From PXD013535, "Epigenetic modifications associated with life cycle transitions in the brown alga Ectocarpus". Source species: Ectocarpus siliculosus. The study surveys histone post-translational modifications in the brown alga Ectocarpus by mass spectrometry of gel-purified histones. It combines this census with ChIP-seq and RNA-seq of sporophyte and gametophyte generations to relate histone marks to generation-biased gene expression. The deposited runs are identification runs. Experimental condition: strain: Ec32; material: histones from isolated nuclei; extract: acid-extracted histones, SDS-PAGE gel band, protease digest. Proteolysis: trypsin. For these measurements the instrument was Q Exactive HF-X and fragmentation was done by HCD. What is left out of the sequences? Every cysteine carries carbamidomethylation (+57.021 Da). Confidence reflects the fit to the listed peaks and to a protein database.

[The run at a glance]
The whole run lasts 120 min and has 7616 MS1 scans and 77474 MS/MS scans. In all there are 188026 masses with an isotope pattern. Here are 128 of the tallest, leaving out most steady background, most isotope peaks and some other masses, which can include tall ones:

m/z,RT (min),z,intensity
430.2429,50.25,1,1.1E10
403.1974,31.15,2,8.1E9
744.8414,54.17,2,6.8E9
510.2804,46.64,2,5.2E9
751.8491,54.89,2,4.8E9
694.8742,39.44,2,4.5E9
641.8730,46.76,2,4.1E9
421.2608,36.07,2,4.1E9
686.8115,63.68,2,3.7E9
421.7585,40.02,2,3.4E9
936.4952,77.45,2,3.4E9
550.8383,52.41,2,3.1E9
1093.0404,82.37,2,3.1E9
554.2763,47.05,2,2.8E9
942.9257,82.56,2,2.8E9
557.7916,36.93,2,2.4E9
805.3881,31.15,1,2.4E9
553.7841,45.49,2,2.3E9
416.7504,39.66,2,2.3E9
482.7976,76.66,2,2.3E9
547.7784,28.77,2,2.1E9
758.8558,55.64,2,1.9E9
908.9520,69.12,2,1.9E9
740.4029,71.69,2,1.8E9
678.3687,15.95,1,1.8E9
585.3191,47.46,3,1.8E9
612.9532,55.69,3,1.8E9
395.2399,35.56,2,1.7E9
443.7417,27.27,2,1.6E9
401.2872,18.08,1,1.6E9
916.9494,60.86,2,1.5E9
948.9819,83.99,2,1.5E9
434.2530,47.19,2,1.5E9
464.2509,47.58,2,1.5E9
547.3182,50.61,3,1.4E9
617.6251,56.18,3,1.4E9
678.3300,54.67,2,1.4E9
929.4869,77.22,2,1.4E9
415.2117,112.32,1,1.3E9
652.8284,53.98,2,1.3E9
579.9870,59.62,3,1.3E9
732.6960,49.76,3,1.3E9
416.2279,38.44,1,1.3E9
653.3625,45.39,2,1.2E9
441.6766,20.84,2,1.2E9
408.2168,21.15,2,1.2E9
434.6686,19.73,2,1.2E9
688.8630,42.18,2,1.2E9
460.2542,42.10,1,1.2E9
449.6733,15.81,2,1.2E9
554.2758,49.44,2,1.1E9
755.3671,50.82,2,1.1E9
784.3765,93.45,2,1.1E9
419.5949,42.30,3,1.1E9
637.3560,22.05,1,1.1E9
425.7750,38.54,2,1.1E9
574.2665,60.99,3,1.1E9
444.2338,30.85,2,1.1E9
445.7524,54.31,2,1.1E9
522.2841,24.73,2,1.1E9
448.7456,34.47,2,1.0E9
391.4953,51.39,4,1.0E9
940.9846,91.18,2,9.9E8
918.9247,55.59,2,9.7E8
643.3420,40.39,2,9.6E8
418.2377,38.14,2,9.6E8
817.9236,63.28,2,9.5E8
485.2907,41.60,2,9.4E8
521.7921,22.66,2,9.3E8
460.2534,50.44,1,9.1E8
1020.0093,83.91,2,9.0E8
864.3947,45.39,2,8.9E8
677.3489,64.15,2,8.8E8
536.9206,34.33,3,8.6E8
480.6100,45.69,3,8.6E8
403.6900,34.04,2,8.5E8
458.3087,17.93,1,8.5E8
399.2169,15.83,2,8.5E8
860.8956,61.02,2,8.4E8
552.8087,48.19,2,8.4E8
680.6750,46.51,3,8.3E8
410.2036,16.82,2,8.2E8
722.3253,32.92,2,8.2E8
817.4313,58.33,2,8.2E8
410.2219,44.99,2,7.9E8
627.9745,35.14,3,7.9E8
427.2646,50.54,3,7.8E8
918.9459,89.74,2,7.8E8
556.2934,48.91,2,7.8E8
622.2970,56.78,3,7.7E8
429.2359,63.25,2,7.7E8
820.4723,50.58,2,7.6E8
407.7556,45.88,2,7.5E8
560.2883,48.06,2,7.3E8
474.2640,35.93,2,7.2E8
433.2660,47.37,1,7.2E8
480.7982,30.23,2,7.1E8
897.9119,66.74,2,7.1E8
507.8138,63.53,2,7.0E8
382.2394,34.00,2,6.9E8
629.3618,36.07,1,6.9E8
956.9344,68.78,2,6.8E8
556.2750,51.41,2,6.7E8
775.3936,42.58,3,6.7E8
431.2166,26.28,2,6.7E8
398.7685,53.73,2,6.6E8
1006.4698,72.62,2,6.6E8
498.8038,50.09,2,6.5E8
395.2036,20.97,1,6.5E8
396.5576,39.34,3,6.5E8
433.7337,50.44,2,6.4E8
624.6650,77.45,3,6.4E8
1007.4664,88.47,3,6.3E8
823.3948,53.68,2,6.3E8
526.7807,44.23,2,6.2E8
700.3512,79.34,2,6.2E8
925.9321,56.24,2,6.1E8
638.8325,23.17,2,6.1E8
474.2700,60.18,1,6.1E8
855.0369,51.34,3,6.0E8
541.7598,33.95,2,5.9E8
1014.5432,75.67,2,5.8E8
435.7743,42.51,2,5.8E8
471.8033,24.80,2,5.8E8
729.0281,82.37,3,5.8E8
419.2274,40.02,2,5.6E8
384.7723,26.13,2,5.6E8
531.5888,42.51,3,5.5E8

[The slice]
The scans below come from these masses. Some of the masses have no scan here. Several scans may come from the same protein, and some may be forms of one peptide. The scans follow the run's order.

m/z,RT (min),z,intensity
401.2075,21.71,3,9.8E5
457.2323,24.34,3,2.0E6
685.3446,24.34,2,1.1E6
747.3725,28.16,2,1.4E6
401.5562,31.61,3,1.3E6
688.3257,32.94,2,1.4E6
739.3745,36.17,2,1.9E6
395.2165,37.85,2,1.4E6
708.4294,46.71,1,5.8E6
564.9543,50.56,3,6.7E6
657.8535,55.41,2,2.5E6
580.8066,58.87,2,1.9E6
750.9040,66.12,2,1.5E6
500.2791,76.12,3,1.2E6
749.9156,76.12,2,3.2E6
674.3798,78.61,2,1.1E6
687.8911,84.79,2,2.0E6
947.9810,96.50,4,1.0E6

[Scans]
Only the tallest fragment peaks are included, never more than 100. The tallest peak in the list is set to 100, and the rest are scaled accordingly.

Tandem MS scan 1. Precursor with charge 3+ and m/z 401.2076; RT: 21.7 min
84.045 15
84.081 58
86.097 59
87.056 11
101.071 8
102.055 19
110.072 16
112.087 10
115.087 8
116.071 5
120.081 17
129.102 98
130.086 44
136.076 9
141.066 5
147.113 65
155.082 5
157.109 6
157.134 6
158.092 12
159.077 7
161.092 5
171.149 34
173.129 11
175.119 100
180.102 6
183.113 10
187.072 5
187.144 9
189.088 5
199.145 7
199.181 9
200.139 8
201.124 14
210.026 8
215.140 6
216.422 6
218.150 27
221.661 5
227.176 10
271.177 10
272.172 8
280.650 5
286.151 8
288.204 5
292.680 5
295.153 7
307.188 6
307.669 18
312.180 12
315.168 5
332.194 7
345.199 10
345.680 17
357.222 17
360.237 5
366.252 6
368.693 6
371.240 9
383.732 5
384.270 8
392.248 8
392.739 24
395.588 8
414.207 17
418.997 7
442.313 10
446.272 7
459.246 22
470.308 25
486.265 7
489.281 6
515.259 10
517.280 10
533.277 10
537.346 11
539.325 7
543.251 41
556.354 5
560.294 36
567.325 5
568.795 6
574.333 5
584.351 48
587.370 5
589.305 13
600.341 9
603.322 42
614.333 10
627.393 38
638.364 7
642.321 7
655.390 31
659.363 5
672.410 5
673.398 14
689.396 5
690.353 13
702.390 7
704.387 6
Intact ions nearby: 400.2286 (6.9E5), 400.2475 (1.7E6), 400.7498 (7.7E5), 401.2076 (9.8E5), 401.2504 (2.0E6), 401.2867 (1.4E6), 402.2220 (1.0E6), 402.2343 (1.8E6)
What it could be:
#1 REQEVTFHR, probability 99%
From: Uncharacterized protein (Esi_0102_0071, D7FGX5)
Assigned peaks: 84.045 immonium E-H2O, 101.071 immonium Q, 102.055 immonium E, 110.072 immonium H, 112.087 immonium R-NH3, 120.081 immonium F, 157.109 y1-H2O, 158.092 y1-NH3, 175.119 y1, 280.650 y4^2+, 286.151 b2, 295.153 y2-NH3, 312.180 y2, 414.207 b3, 459.246 y3, 515.259 a4, 543.251 b4, 560.294 y4, 642.321 b5, 659.363 y5

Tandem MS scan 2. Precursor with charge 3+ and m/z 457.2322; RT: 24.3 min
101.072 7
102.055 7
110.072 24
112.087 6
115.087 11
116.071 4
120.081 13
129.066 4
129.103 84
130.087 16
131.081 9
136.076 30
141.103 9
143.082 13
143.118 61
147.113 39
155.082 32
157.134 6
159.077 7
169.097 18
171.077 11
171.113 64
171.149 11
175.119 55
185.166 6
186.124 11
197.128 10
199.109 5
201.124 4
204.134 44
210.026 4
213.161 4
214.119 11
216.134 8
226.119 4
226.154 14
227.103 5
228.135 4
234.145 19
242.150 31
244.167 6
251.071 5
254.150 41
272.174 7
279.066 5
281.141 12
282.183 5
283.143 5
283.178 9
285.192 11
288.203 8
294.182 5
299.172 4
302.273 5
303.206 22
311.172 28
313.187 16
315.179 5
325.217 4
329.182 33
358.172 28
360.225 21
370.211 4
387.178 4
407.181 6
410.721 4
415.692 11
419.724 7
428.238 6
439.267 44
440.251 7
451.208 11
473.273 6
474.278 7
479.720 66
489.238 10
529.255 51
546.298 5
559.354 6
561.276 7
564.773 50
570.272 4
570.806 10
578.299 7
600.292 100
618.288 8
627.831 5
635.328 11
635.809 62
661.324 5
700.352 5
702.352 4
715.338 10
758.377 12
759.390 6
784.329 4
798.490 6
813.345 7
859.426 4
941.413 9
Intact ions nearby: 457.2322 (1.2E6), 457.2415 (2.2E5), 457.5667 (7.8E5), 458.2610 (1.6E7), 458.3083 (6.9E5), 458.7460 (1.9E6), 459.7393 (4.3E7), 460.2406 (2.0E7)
What it could be:
#1 VAAAVGAGPDDRDR, probability 99%
From: CBS domain-containing protein (Esi_0060_0117, D8LQV3)
Assigned peaks: 112.087 immonium R-NH3, 143.118 a2, 171.113 b2, 175.119 y1, 214.119 internal AAA, 226.119 internal AGP, 228.135 internal AVG, 242.150 b3, 281.141 y4^2+, 285.192 a4, 299.172 internal AAVG, 313.187 b4, 387.178 y6^2+, 407.181 y7-NH3^2+, 415.692 y7^2+, 428.238 y3-H2O, 451.208 y8^2+, 479.720 y9^2+, 529.255 y10^2+, 561.276 y4, 564.773 y11^2+, 600.292 y12^2+, 635.809 y13^2+, 813.345 y7-NH3, 941.413 y9-NH3

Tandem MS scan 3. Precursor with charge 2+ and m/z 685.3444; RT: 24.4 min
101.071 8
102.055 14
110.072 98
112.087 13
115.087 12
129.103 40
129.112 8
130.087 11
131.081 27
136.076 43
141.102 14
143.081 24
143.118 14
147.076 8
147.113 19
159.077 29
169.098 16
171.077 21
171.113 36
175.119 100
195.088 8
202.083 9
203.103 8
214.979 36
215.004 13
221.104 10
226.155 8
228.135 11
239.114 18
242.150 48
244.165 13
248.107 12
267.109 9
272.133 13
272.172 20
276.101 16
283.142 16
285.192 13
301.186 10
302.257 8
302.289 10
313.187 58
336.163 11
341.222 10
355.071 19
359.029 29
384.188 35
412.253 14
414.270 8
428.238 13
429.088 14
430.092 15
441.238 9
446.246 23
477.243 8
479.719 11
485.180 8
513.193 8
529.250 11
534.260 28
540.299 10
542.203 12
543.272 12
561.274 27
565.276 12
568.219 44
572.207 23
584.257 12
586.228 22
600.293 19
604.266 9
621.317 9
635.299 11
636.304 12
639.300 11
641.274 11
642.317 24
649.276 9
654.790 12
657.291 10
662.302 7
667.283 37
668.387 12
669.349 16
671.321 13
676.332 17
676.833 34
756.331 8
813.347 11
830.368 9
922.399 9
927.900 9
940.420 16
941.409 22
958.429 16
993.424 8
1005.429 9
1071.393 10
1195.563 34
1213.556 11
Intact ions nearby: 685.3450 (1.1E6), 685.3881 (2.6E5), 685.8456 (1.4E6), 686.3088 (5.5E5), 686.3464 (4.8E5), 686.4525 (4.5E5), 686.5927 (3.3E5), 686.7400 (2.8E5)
The same neutral mass as scan 2, at another charge and at about the same time. The peaks in common include scan 2's b2, b3, b4, y1, y4, y9^2+, y10^2+ and y12^2+.
What it could be:
#1 VAAAVGAGPDDRDR, probability 99%
From: CBS domain-containing protein (Esi_0060_0117, D8LQV3)
Assigned peaks: 112.087 immonium R-NH3, 129.112 immonium R, 143.118 a2, 171.113 b2, 175.119 y1, 228.135 internal AVG, 242.150 b3, 272.133 y2-H2O, 283.142 internal GAGP, 285.192 a4, 313.187 b4, 412.253 b5, 428.238 y3-H2O, 446.246 y3, 479.719 y9^2+, 529.250 y10^2+, 543.272 y4-H2O, 561.274 y4, 600.293 y12^2+, 676.332 precursor-H2O^2+, 676.833 precursor-NH3^2+, 756.331 y6-NH3, 813.347 y7-NH3, 830.368 y7, 940.420 y9-H2O, 941.409 y9-NH3, 958.429 y9, 1195.563 b13

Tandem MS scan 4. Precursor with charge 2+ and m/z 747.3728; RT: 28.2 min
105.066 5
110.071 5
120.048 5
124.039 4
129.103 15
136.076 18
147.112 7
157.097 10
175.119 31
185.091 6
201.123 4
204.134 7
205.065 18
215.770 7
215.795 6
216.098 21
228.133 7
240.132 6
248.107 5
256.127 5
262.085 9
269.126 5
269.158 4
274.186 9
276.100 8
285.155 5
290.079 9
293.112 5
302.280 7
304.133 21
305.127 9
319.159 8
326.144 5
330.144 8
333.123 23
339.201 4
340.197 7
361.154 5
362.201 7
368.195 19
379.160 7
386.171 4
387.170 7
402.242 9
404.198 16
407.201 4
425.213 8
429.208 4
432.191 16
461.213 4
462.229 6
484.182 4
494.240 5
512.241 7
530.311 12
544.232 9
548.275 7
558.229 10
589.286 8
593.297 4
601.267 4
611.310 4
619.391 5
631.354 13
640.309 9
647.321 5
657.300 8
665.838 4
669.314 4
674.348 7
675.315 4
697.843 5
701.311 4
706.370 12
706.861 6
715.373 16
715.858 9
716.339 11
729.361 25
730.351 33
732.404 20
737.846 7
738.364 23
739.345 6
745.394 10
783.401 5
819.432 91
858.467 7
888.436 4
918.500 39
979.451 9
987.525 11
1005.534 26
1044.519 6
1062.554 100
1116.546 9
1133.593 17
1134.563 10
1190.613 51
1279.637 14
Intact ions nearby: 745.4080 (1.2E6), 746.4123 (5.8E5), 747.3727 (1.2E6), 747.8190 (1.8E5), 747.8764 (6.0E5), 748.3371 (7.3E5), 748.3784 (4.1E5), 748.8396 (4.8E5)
What it could be:
#1 VGM[Oxidation]GAGSVSTTQQVR, probability 99%
From: CBS domain-containing protein (Esi_0060_0117, D8LQV3)
Assigned peaks: 129.103 a2, 157.097 b2, 175.119 y1, 205.065 internal GM[Oxidation], 216.098 internal AGS, 228.133 internal QV, 240.132 b3-CH4SO, 262.085 internal GM[Oxidation]G, 274.186 y2, 276.100 internal M[Oxidation]GA, 304.133 b3, 333.123 internal GM[Oxidation]GA, 361.154 b4, 368.195 b5-CH4SO, 402.242 y3, 404.198 a5, 425.213 b6-CH4SO, 432.191 b5, 530.311 y4, 558.229 b7-H2O, 631.354 y5, 647.321 a8, 657.300 b8-H2O, 665.838 y14-CH4SO^2+, 675.315 b8, 697.843 y14^2+, 715.373 y6-NH3, 732.404 y6, 738.364 precursor-H2O^2+, 819.432 y7, 918.500 y8, 987.525 y9-H2O, 1005.534 y9, 1062.554 y10, 1133.593 y11, 1190.613 y12

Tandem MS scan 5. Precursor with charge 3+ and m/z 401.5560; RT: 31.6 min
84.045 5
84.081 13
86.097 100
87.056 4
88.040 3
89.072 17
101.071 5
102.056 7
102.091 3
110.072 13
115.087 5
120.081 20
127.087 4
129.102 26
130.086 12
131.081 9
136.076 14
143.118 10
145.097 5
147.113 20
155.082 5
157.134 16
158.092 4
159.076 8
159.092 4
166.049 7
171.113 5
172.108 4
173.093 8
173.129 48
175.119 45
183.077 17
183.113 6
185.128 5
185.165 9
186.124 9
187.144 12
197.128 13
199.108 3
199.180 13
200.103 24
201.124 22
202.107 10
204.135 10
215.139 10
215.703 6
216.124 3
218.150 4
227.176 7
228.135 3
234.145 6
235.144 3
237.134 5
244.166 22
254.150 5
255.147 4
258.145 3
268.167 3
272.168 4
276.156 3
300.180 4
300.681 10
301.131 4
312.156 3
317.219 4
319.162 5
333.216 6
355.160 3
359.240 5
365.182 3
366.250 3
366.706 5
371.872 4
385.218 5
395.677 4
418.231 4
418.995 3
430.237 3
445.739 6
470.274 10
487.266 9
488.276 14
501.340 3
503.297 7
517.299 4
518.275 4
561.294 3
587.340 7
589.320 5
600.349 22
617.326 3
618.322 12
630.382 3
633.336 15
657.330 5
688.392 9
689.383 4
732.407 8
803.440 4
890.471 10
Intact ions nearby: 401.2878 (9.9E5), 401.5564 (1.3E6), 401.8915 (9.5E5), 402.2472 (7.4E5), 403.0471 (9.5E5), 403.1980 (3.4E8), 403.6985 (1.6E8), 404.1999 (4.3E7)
What it could be:
#1 AQISAVYHVSK, probability 99%
From: CBS domain-containing protein (Esi_0060_0117, D8LQV3)
Assigned peaks: 84.045 immonium Q-NH3, 84.081 immonium K-NH3, 86.097 immonium L/I, 101.071 immonium Q, 110.072 immonium H, 129.102 y1-H2O, 130.086 y1-NH3, 136.076 immonium Y, 147.113 y1, 172.108 a2, 183.077 b2-NH3, 200.103 b2, 234.145 y2, 258.145 internal SAV, 333.216 y3, 366.706 y6^2+, 445.739 y8^2+, 470.274 y4, 633.336 y5, 732.407 y6, 803.440 y7, 890.471 y8

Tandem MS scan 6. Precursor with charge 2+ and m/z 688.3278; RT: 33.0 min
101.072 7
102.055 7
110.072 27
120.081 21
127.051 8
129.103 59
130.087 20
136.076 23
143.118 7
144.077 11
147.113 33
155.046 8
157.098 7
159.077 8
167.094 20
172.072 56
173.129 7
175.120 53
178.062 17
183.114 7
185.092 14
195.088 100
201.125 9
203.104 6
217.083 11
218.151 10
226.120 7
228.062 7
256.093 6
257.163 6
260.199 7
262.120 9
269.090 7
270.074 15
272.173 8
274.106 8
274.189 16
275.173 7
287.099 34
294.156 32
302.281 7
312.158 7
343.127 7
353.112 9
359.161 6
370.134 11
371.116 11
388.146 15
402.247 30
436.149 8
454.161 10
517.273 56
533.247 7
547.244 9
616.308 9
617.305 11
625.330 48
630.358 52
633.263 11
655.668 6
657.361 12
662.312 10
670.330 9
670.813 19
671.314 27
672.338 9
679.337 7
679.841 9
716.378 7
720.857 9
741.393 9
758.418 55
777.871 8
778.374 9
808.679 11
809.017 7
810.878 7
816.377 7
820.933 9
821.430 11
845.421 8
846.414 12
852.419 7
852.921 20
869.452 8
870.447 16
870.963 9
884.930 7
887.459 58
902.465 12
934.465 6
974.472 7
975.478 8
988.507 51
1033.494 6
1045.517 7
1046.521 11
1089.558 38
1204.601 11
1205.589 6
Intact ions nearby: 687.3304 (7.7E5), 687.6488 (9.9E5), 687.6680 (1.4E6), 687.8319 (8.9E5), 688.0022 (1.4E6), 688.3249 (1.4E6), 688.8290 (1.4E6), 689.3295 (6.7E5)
What it could be:
#1 NGDTTEQIDQVR, probability 99%
From: CBS domain-containing protein (Esi_0060_0117, D8LQV3)
Assigned peaks: 101.072 immonium Q, 102.055 immonium E, 144.077 a2, 155.046 b2-NH3, 172.072 b2, 175.120 y1, 256.093 internal GDT-H2O, 257.163 y2-NH3, 269.090 b3-H2O, 270.074 b3-NH3, 274.106 internal GDT, 274.189 y2, 287.099 b3, 370.134 b4-H2O, 371.116 b4-NH3, 388.146 b4, 402.247 y3, 517.273 y4, 630.358 y5, 741.393 y6-NH3, 758.418 y6, 869.452 y7-H2O, 887.459 y7, 988.507 y8, 1089.558 y9

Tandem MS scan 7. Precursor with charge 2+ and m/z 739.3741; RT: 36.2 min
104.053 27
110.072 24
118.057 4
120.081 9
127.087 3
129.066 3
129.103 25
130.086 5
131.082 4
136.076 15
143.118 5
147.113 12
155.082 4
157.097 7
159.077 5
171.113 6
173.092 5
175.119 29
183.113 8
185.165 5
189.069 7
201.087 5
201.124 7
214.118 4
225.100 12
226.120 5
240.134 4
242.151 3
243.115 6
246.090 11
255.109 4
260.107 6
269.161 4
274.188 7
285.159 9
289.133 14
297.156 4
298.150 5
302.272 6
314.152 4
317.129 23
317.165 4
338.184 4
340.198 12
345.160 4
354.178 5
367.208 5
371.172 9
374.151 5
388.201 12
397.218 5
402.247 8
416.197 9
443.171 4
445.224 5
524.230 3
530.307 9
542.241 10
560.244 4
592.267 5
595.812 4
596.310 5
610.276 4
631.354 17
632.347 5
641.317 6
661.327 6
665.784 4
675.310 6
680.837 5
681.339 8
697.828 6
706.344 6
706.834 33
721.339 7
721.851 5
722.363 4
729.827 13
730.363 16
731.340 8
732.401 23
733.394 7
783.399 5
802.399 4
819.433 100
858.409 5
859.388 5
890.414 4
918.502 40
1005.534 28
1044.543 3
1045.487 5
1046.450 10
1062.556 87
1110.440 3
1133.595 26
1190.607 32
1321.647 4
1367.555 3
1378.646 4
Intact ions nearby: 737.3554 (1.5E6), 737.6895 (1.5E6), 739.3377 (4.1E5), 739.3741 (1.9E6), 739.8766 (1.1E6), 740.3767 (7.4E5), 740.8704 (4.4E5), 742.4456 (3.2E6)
Against scan 4, the neutral mass is about 16.00 Da lighter. The peaks in common include scan 4's y5, y6, y7, y8, y9, y10, y11 and y12. Shifted by that mass: that scan's b4 to 345.160, b5 to 416.197.
What it could be:
#1 VGMGAGSVSTTQQVR, probability 99%
From: CBS domain-containing protein (Esi_0060_0117, D8LQV3)
Assigned peaks: 104.053 immonium M, 129.066 internal GA, 129.103 a2, 157.097 b2, 175.119 y1, 189.069 internal GM, 246.090 internal GMG, 260.107 internal MGA, 274.188 y2, 317.129 internal GMGA, 317.165 a4, 345.160 b4, 388.201 a5, 402.247 y3, 416.197 b5, 530.307 y4, 542.241 b7-H2O, 595.812 y12^2+, 596.310 y12^2+ isotope, 631.354 y5, 661.327 y13^2+, 680.837 y14-H2O^2+, 732.401 y6, 802.399 y7-NH3, 819.433 y7, 918.502 y8, 1005.534 y9, 1044.543 y10-H2O, 1062.556 y10, 1133.595 y11, 1190.607 y12, 1321.647 y13

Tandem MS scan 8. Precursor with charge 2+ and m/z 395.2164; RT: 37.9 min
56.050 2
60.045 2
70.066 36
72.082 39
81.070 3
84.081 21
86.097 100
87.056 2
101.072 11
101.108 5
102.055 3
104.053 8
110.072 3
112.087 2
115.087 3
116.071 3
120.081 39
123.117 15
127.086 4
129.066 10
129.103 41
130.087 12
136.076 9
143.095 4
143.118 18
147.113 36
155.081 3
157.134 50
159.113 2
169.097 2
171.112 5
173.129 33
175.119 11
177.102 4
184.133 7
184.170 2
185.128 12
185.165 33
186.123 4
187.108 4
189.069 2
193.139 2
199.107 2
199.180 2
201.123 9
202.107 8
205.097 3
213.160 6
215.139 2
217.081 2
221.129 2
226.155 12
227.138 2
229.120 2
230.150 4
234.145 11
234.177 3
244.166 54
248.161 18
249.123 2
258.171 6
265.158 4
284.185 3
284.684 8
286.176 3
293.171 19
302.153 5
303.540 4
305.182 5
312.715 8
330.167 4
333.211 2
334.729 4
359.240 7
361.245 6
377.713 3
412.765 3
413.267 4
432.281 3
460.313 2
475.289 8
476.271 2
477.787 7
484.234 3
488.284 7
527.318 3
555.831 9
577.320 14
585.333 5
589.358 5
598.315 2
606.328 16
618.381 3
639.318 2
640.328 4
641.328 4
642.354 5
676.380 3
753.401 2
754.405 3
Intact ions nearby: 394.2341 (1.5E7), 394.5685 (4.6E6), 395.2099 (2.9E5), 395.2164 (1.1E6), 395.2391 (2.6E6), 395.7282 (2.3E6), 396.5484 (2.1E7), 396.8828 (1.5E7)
What it could be:
#1 FGPEAIR, probability 95%
From: Agmatinase (Esi_0039_0062, D7FZX7)
Assigned peaks: 70.066 immonium P, 86.097 immonium L/I, 102.055 immonium E, 112.087 immonium R-NH3, 120.081 immonium F, 175.119 y1, 177.102 a2, 205.097 b2, 293.171 y5^2+, 302.153 b3, 359.240 y3, 488.284 y4, 585.333 y5, 642.354 y6

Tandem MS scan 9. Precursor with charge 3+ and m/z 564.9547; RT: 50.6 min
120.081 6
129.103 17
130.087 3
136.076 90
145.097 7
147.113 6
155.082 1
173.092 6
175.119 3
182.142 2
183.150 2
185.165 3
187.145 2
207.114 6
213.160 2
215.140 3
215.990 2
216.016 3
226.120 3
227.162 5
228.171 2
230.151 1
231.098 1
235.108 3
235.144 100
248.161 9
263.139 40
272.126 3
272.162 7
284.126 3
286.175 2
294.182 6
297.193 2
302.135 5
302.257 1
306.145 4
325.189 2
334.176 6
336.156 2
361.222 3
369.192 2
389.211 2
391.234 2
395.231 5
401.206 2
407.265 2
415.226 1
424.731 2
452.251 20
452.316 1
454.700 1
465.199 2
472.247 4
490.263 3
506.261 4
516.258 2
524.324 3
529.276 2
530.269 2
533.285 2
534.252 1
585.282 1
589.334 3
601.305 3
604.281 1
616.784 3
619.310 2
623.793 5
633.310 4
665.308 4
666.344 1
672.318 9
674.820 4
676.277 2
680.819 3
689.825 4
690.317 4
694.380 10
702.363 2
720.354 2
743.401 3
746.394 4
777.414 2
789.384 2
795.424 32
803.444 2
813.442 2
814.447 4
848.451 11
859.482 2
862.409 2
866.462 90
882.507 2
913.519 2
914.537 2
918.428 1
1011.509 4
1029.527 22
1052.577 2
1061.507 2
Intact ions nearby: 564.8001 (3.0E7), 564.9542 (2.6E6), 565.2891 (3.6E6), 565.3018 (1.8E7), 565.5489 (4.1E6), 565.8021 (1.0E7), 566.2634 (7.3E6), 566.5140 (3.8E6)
What it could be: unidentified
Several fragments fit a peptide of similar m/z: VYATEIGFTK, 2+, precursor 564.80. Ions: 147.113 y1, 248.161 y2, 263.139 b2, 334.176 b3, 395.231 y3, 452.251 y4, 694.380 y6, 795.424 y7, 866.462 y8, 1029.527 y9

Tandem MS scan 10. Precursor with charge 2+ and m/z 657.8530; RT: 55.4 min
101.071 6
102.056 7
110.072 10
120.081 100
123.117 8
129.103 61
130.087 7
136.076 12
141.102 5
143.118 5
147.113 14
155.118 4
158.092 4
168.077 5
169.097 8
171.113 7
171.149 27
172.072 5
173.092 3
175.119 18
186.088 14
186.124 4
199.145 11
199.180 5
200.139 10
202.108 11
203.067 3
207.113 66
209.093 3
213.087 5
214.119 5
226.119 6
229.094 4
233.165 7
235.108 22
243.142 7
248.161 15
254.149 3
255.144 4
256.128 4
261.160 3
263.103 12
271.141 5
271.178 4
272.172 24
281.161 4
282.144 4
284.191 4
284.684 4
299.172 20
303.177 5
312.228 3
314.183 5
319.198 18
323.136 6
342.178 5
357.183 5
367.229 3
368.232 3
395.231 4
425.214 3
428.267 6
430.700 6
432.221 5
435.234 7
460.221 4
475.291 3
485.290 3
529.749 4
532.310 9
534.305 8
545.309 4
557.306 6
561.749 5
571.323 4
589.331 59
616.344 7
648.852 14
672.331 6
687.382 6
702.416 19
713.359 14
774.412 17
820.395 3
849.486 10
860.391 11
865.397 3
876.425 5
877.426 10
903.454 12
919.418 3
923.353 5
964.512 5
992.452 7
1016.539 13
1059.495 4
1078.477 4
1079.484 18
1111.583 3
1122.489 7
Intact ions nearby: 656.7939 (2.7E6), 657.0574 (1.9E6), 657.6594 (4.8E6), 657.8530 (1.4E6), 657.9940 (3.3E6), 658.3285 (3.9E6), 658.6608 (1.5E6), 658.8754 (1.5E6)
What it could be:
#1 QGILESAAIEAGR, probability 99%
From: Uncharacterized protein (Esi_0102_0071, D7FGX5)
Assigned peaks: 101.071 a1, 102.056 immonium E, 158.092 a2, 168.077 b2-H2O, 175.119 y1, 186.088 b2, 271.178 a3, 281.161 b3-H2O, 282.144 b3-NH3, 299.172 b3, 303.177 y3, 395.231 b4-NH3, 432.221 y4, 545.309 y5, 616.344 y6, 648.852 precursor-H2O^2+, 687.382 y7, 774.412 y8, 903.454 y9, 1016.539 y10
Probable co-eluting peptide: KAPASSGGGM[Oxidation]FDFLGGGVATK, 3+, precursor 657.66. Ions: 147.113 y1, 200.139 b2, 248.161 y2, 319.198 y3, 368.232 b4, 475.291 y5, 532.310 y6, 589.331 y7, 702.416 y8, 713.359 b9, 849.486 y9, 860.391 b10, 964.512 y10, 1111.583 y11, 1122.489 b12

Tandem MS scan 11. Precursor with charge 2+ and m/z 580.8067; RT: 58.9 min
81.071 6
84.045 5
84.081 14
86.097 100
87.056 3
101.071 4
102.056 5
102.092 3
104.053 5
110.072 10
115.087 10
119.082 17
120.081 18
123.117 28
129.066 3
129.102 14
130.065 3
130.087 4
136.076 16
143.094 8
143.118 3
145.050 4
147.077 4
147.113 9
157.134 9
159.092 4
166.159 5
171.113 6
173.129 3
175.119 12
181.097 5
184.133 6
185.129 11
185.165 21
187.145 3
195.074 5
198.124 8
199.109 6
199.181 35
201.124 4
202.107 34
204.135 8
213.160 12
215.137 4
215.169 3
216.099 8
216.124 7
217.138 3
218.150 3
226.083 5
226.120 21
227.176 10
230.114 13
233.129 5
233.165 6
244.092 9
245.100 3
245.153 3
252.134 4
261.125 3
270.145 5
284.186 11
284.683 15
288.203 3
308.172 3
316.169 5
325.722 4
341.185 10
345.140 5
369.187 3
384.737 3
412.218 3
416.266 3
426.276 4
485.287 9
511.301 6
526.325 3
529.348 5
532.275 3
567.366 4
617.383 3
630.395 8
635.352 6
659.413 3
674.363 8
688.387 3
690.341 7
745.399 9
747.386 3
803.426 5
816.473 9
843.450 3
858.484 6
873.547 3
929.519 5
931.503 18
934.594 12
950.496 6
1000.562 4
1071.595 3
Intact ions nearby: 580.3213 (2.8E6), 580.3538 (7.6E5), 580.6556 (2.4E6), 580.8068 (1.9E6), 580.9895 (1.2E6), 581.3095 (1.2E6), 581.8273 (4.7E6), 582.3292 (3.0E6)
What it could be:
#1 TQDWTLQIR, probability 99%
From: Uncharacterized protein (Esi_0102_0071, D7FGX5)
Assigned peaks: 84.045 immonium Q-NH3, 86.097 immonium L/I, 101.071 immonium Q, 159.092 immonium W, 175.119 y1, 230.114 b2, 288.203 y2, 345.140 b3, 416.266 y3, 529.348 y4, 630.395 y5, 816.473 y6, 931.503 y7
Probable co-eluting peptide: IINEPTAAALAYGLHGK, 3+, precursor 580.32. Ions: 147.113 y1, 204.135 y2, 227.176 b2, 511.301 y5, 674.363 y6, 745.399 y7, 858.484 y8, 929.519 y9, 1000.562 y10, 1071.595 y11

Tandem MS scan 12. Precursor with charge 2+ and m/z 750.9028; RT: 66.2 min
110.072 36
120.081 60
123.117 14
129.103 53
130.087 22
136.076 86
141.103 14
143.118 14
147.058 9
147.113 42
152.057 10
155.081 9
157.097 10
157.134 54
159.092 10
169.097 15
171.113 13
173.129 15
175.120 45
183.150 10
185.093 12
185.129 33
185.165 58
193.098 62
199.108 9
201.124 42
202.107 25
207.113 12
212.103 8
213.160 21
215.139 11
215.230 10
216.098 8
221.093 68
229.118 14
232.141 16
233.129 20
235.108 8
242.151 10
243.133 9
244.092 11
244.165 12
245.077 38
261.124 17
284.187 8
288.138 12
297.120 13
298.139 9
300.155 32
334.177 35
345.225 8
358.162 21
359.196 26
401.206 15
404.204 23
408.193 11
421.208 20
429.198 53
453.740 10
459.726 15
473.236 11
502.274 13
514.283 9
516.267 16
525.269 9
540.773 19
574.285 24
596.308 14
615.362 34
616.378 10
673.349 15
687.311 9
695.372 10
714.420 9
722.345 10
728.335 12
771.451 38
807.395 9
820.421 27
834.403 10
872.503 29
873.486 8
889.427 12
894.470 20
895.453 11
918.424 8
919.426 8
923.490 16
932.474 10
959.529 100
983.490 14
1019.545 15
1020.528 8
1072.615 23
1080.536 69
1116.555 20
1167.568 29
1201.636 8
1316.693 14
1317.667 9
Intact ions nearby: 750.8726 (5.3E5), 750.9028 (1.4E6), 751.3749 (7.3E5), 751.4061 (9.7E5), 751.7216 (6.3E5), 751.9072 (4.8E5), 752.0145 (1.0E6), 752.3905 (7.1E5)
What it could be:
#1 AIDEISTGVGNVLGR, probability 99%
From: Agmatinase (Esi_0039_0062, D7FZX7)
Assigned peaks: 157.134 a2, 175.120 y1, 185.129 b2, 232.141 y2, 300.155 b3, 345.225 y3, 358.162 internal IDE, 401.206 a4, 429.198 b4, 615.362 y6, 714.420 y7, 771.451 y8, 872.503 y9, 959.529 y10, 1072.615 y11, 1316.693 y13
Probable co-eluting peptide: GYLSPYFVTNPDK, 2+, precursor 750.87. Ions: 147.113 y1, 221.093 b2, 334.177 b3, 359.196 y3, 421.208 b4, 473.236 y4, 574.285 y5, 673.349 y6, 820.421 y7, 983.490 y8, 1080.536 y9, 1167.568 y10

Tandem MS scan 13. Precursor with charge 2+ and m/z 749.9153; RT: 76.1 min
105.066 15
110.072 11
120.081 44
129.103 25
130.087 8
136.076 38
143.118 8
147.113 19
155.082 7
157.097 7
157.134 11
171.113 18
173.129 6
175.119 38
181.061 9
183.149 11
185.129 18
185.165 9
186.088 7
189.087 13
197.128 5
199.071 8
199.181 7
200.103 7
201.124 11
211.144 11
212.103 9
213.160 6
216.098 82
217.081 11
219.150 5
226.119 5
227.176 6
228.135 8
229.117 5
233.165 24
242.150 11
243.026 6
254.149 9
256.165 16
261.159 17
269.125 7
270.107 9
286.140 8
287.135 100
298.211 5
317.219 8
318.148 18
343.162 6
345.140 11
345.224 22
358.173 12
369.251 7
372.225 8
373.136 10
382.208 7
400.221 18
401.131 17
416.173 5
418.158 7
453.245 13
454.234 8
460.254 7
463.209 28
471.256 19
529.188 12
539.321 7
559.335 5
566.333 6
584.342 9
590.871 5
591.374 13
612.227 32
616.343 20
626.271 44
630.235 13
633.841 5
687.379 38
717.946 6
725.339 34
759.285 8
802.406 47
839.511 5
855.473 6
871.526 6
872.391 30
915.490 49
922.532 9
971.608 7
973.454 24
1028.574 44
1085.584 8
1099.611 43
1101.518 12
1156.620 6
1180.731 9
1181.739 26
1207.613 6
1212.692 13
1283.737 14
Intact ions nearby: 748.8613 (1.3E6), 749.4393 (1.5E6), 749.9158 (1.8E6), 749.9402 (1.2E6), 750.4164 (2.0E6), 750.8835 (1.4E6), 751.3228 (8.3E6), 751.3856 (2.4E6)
What it could be:
#1 SQALALLDAGVDAVR, probability 99%
From: CBS domain-containing protein (Esi_0060_0117, D8LQV3)
Assigned peaks: 175.119 y1, 199.071 b2-NH3, 216.098 b2, 228.135 internal AGV, 256.165 internal ALA, 269.125 b3-H2O, 270.107 b3-NH3, 286.140 internal VDA, 287.135 b3, 298.211 internal LAL, 343.162 internal DAGV, 345.224 y3, 369.251 internal ALAL, 372.225 a4, 382.208 b4-H2O, 400.221 b4, 453.245 b5-H2O, 454.234 b5-NH3, 460.254 y4, 471.256 b5, 566.333 b6-H2O, 584.342 b6, 616.343 y6, 687.379 y7, 802.406 y8, 915.490 y9, 1028.574 y10, 1099.611 y11, 1212.692 y12, 1283.737 y13

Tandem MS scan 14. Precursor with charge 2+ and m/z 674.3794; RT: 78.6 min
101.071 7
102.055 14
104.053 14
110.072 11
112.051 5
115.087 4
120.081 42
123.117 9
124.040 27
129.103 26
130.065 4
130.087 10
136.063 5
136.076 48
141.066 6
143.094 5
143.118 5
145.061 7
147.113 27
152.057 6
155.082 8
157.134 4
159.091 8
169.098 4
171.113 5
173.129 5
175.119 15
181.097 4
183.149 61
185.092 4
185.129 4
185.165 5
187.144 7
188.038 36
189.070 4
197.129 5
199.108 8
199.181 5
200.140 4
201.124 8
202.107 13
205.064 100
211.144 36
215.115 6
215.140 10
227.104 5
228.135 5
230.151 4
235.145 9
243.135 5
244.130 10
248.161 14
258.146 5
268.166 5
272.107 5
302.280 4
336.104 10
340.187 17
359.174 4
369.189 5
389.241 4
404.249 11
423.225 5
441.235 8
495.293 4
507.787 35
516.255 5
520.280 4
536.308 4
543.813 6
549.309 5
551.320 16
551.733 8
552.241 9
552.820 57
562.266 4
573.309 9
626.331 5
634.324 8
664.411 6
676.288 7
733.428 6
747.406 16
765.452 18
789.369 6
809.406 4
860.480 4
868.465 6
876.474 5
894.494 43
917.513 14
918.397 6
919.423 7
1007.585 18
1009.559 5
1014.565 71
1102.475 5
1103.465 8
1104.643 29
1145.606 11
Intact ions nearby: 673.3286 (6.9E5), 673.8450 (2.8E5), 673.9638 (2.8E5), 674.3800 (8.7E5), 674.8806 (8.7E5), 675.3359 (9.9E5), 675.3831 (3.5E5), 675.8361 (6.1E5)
What it could be:
#1 SGVPLETIFGVTK, probability 99%
From: Uncharacterized protein (Esi_0018_0021, D7FNG0)
Assigned peaks: 102.055 immonium E, 120.081 immonium F, 129.103 y1-H2O, 130.087 y1-NH3, 145.061 b2, 147.113 y1, 230.151 y2-H2O, 244.130 b3, 248.161 y2, 258.146 internal GVT, 340.187 internal PLE, 404.249 y4, 441.235 internal PLET, 495.293 y9-H2O^2+, 543.813 y10-H2O^2+, 551.320 y5, 552.820 y10^2+, 664.411 y6, 765.452 y7, 894.494 y8, 1007.585 y9
Probable co-eluting peptide: GM[Oxidation]MPGILNMLEK, 2+, precursor 675.33. Ions: 205.064 b2, 336.104 b3, 389.241 y3, 520.280 y4, 634.324 y5, 747.406 y6, 917.513 y8, 1014.565 y9, 1145.606 y10

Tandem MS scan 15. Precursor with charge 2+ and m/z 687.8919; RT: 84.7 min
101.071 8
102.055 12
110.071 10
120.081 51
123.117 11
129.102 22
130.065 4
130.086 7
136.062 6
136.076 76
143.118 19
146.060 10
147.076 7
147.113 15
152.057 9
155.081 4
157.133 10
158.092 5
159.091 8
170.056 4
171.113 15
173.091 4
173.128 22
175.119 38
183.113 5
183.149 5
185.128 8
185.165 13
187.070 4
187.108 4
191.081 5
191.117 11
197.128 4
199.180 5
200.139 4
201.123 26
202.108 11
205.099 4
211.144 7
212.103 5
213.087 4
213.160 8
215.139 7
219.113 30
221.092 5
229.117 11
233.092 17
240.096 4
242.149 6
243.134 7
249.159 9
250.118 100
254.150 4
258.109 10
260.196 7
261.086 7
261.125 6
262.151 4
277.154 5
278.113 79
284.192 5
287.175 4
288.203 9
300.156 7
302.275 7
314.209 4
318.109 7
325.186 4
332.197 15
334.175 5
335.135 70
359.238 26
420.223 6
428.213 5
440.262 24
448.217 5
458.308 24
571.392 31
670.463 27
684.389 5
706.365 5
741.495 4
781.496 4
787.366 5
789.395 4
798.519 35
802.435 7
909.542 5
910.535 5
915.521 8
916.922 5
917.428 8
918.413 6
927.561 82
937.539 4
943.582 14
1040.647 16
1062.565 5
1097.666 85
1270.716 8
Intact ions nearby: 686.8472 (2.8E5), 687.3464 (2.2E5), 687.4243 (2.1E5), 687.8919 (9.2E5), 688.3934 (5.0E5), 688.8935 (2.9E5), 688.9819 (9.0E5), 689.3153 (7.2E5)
What it could be:
#1 NYGIEQVLVALR, probability 99%
From: Ubiquitin conjugating enzyme (Esi_0026_0130, D8LJN5)
Assigned peaks: 101.071 immonium Q, 102.055 immonium E, 136.076 immonium Y, 143.118 internal GI-CO, 157.133 internal AL-CO, 158.092 y1-NH3, 171.113 internal GI, 175.119 y1, 185.128 internal AL, 185.165 internal VL-CO, 213.160 internal VL, 215.139 internal IE-CO, 221.092 internal YG, 240.096 internal EQ-H2O, 243.134 internal IE, 250.118 a2, 258.109 internal EQ, 261.086 b2-NH3, 278.113 b2, 288.203 y2, 300.156 internal GIE, 318.109 b3-NH3, 334.175 internal YGI, 335.135 b3, 359.238 y3, 420.223 a4, 428.213 internal GIEQ, 448.217 b4, 458.308 y4, 571.392 y5, 670.463 y6, 781.496 y7-NH3, 787.366 b7-NH3, 798.519 y7, 909.542 y8-H2O, 910.535 y8-NH3, 927.561 y8, 1040.647 y9, 1097.666 y10

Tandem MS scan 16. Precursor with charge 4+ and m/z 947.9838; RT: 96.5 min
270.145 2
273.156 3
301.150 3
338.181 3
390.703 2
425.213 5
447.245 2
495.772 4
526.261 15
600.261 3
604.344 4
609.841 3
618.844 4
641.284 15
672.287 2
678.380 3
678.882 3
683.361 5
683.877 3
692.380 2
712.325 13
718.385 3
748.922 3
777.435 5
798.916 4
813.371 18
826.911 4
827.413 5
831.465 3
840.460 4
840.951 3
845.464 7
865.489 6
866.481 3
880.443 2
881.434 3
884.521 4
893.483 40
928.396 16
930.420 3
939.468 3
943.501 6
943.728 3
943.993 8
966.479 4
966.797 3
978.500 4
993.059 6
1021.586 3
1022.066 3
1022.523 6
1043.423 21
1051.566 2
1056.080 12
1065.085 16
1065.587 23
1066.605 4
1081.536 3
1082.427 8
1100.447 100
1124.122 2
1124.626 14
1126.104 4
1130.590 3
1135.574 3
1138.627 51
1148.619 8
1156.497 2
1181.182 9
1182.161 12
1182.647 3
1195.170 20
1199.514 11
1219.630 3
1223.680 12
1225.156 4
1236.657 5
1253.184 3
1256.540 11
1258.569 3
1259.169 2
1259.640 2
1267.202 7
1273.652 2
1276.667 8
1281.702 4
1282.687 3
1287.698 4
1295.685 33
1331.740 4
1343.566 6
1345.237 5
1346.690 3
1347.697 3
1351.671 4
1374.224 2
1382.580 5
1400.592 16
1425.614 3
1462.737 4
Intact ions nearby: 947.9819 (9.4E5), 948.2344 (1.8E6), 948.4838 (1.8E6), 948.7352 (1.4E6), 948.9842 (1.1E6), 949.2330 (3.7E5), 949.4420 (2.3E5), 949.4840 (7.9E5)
What it could be:
#1 DRLPNSPLPPWLFRPVVGSFIGSGVGDDTADTSYR, probability 99%
From: Uncharacterized protein (Esi_0102_0071, D7FGX5)
Assigned peaks: 301.150 internal GSGV, 338.181 y2, 390.703 b7^2+, 425.213 y3, 447.245 b8^2+, 495.772 b9^2+, 526.261 y4, 600.261 y11^2+, 641.284 y5, 672.287 y13^2+, 712.325 y6, 813.371 y7, 845.464 b14^2+, 865.489 a8, 893.483 b8, 928.396 y8, 943.728 precursor-NH3^4+, 993.059 b17^2+, 1043.423 y9, 1056.080 b19-H2O^2+, 1065.085 b19^2+, 1065.587 b19^2+ isotope, 1082.427 y10-H2O, 1100.447 y10, 1135.574 y32^3+, 1138.627 b20^2+, 1195.170 b21^2+, 1199.514 y11, 1223.680 b22^2+, 1256.540 y12, 1295.685 b24^2+, 1343.566 y13, 1345.237 b25^2+, 1351.671 y25^2+, 1382.580 y14-H2O, 1400.592 y14
Probable co-eluting peptide: SSIFDAGAGIM[Oxidation]LNPNFVK, 2+, precursor 948.98. Ions: 604.344 y5, 718.385 y6, 978.500 y8, 1148.619 y10, 1276.667 y12, 1462.737 y14

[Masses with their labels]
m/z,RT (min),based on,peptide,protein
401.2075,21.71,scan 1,REQEVTFHR,Uncharacterized protein (D7FGX5)
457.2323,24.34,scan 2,VAAAVGAGPDDRDR,CBS domain-containing protein (D8LQV3)
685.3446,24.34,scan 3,VAAAVGAGPDDRDR,CBS domain-containing protein (D8LQV3)
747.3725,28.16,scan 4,VGM[Oxidation]GAGSVSTTQQVR,CBS domain-containing protein (D8LQV3)
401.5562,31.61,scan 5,AQISAVYHVSK,CBS domain-containing protein (D8LQV3)
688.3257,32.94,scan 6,NGDTTEQIDQVR,CBS domain-containing protein (D8LQV3)
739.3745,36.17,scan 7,VGMGAGSVSTTQQVR,CBS domain-containing protein (D8LQV3)
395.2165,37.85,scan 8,FGPEAIR,Agmatinase (D7FZX7)
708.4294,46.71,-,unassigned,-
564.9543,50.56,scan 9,unassigned,-
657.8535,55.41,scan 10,QGILESAAIEAGR,Uncharacterized protein (D7FGX5)
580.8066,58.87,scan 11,TQDWTLQIR,Uncharacterized protein (D7FGX5)
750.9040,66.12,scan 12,AIDEISTGVGNVLGR,Agmatinase (D7FZX7)
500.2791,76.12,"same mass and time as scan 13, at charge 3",SQALALLDAGVDAVR,CBS domain-containing protein (D8LQV3)
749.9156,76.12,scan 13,SQALALLDAGVDAVR,CBS domain-containing protein (D8LQV3)
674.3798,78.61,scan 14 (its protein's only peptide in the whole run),SGVPLETIFGVTK,Uncharacterized protein (D7FNG0) (rests on one peptide)
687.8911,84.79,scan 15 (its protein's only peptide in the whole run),NYGIEQVLVALR,Ubiquitin conjugating enzyme (D8LJN5) (rests on one peptide)
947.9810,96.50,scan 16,DRLPNSPLPPWLFRPVVGSFIGSGVGDDTADTSYR,Uncharacterized protein (D7FGX5)

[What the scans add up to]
- Scans 1, 10, 11 and 16: 4 peptides of Uncharacterized protein (Esi_0102_0071, D7FGX5). These scans cover residues 47-59, 69-77, 84-92 and 153-187 of its 208 residues.
- Scans 2, 3, 4, 5, 6, 7 and 13: 5 peptides of CBS domain-containing protein (Esi_0060_0117, D8LQV3). These scans cover residues 249-262, 280-291, 311-340 and 359-369 of its 528 residues.
- Scans 8 and 12: 2 peptides of Agmatinase (Esi_0039_0062, D7FZX7). These scans cover residues 120-126 and 165-179 of its 387 residues.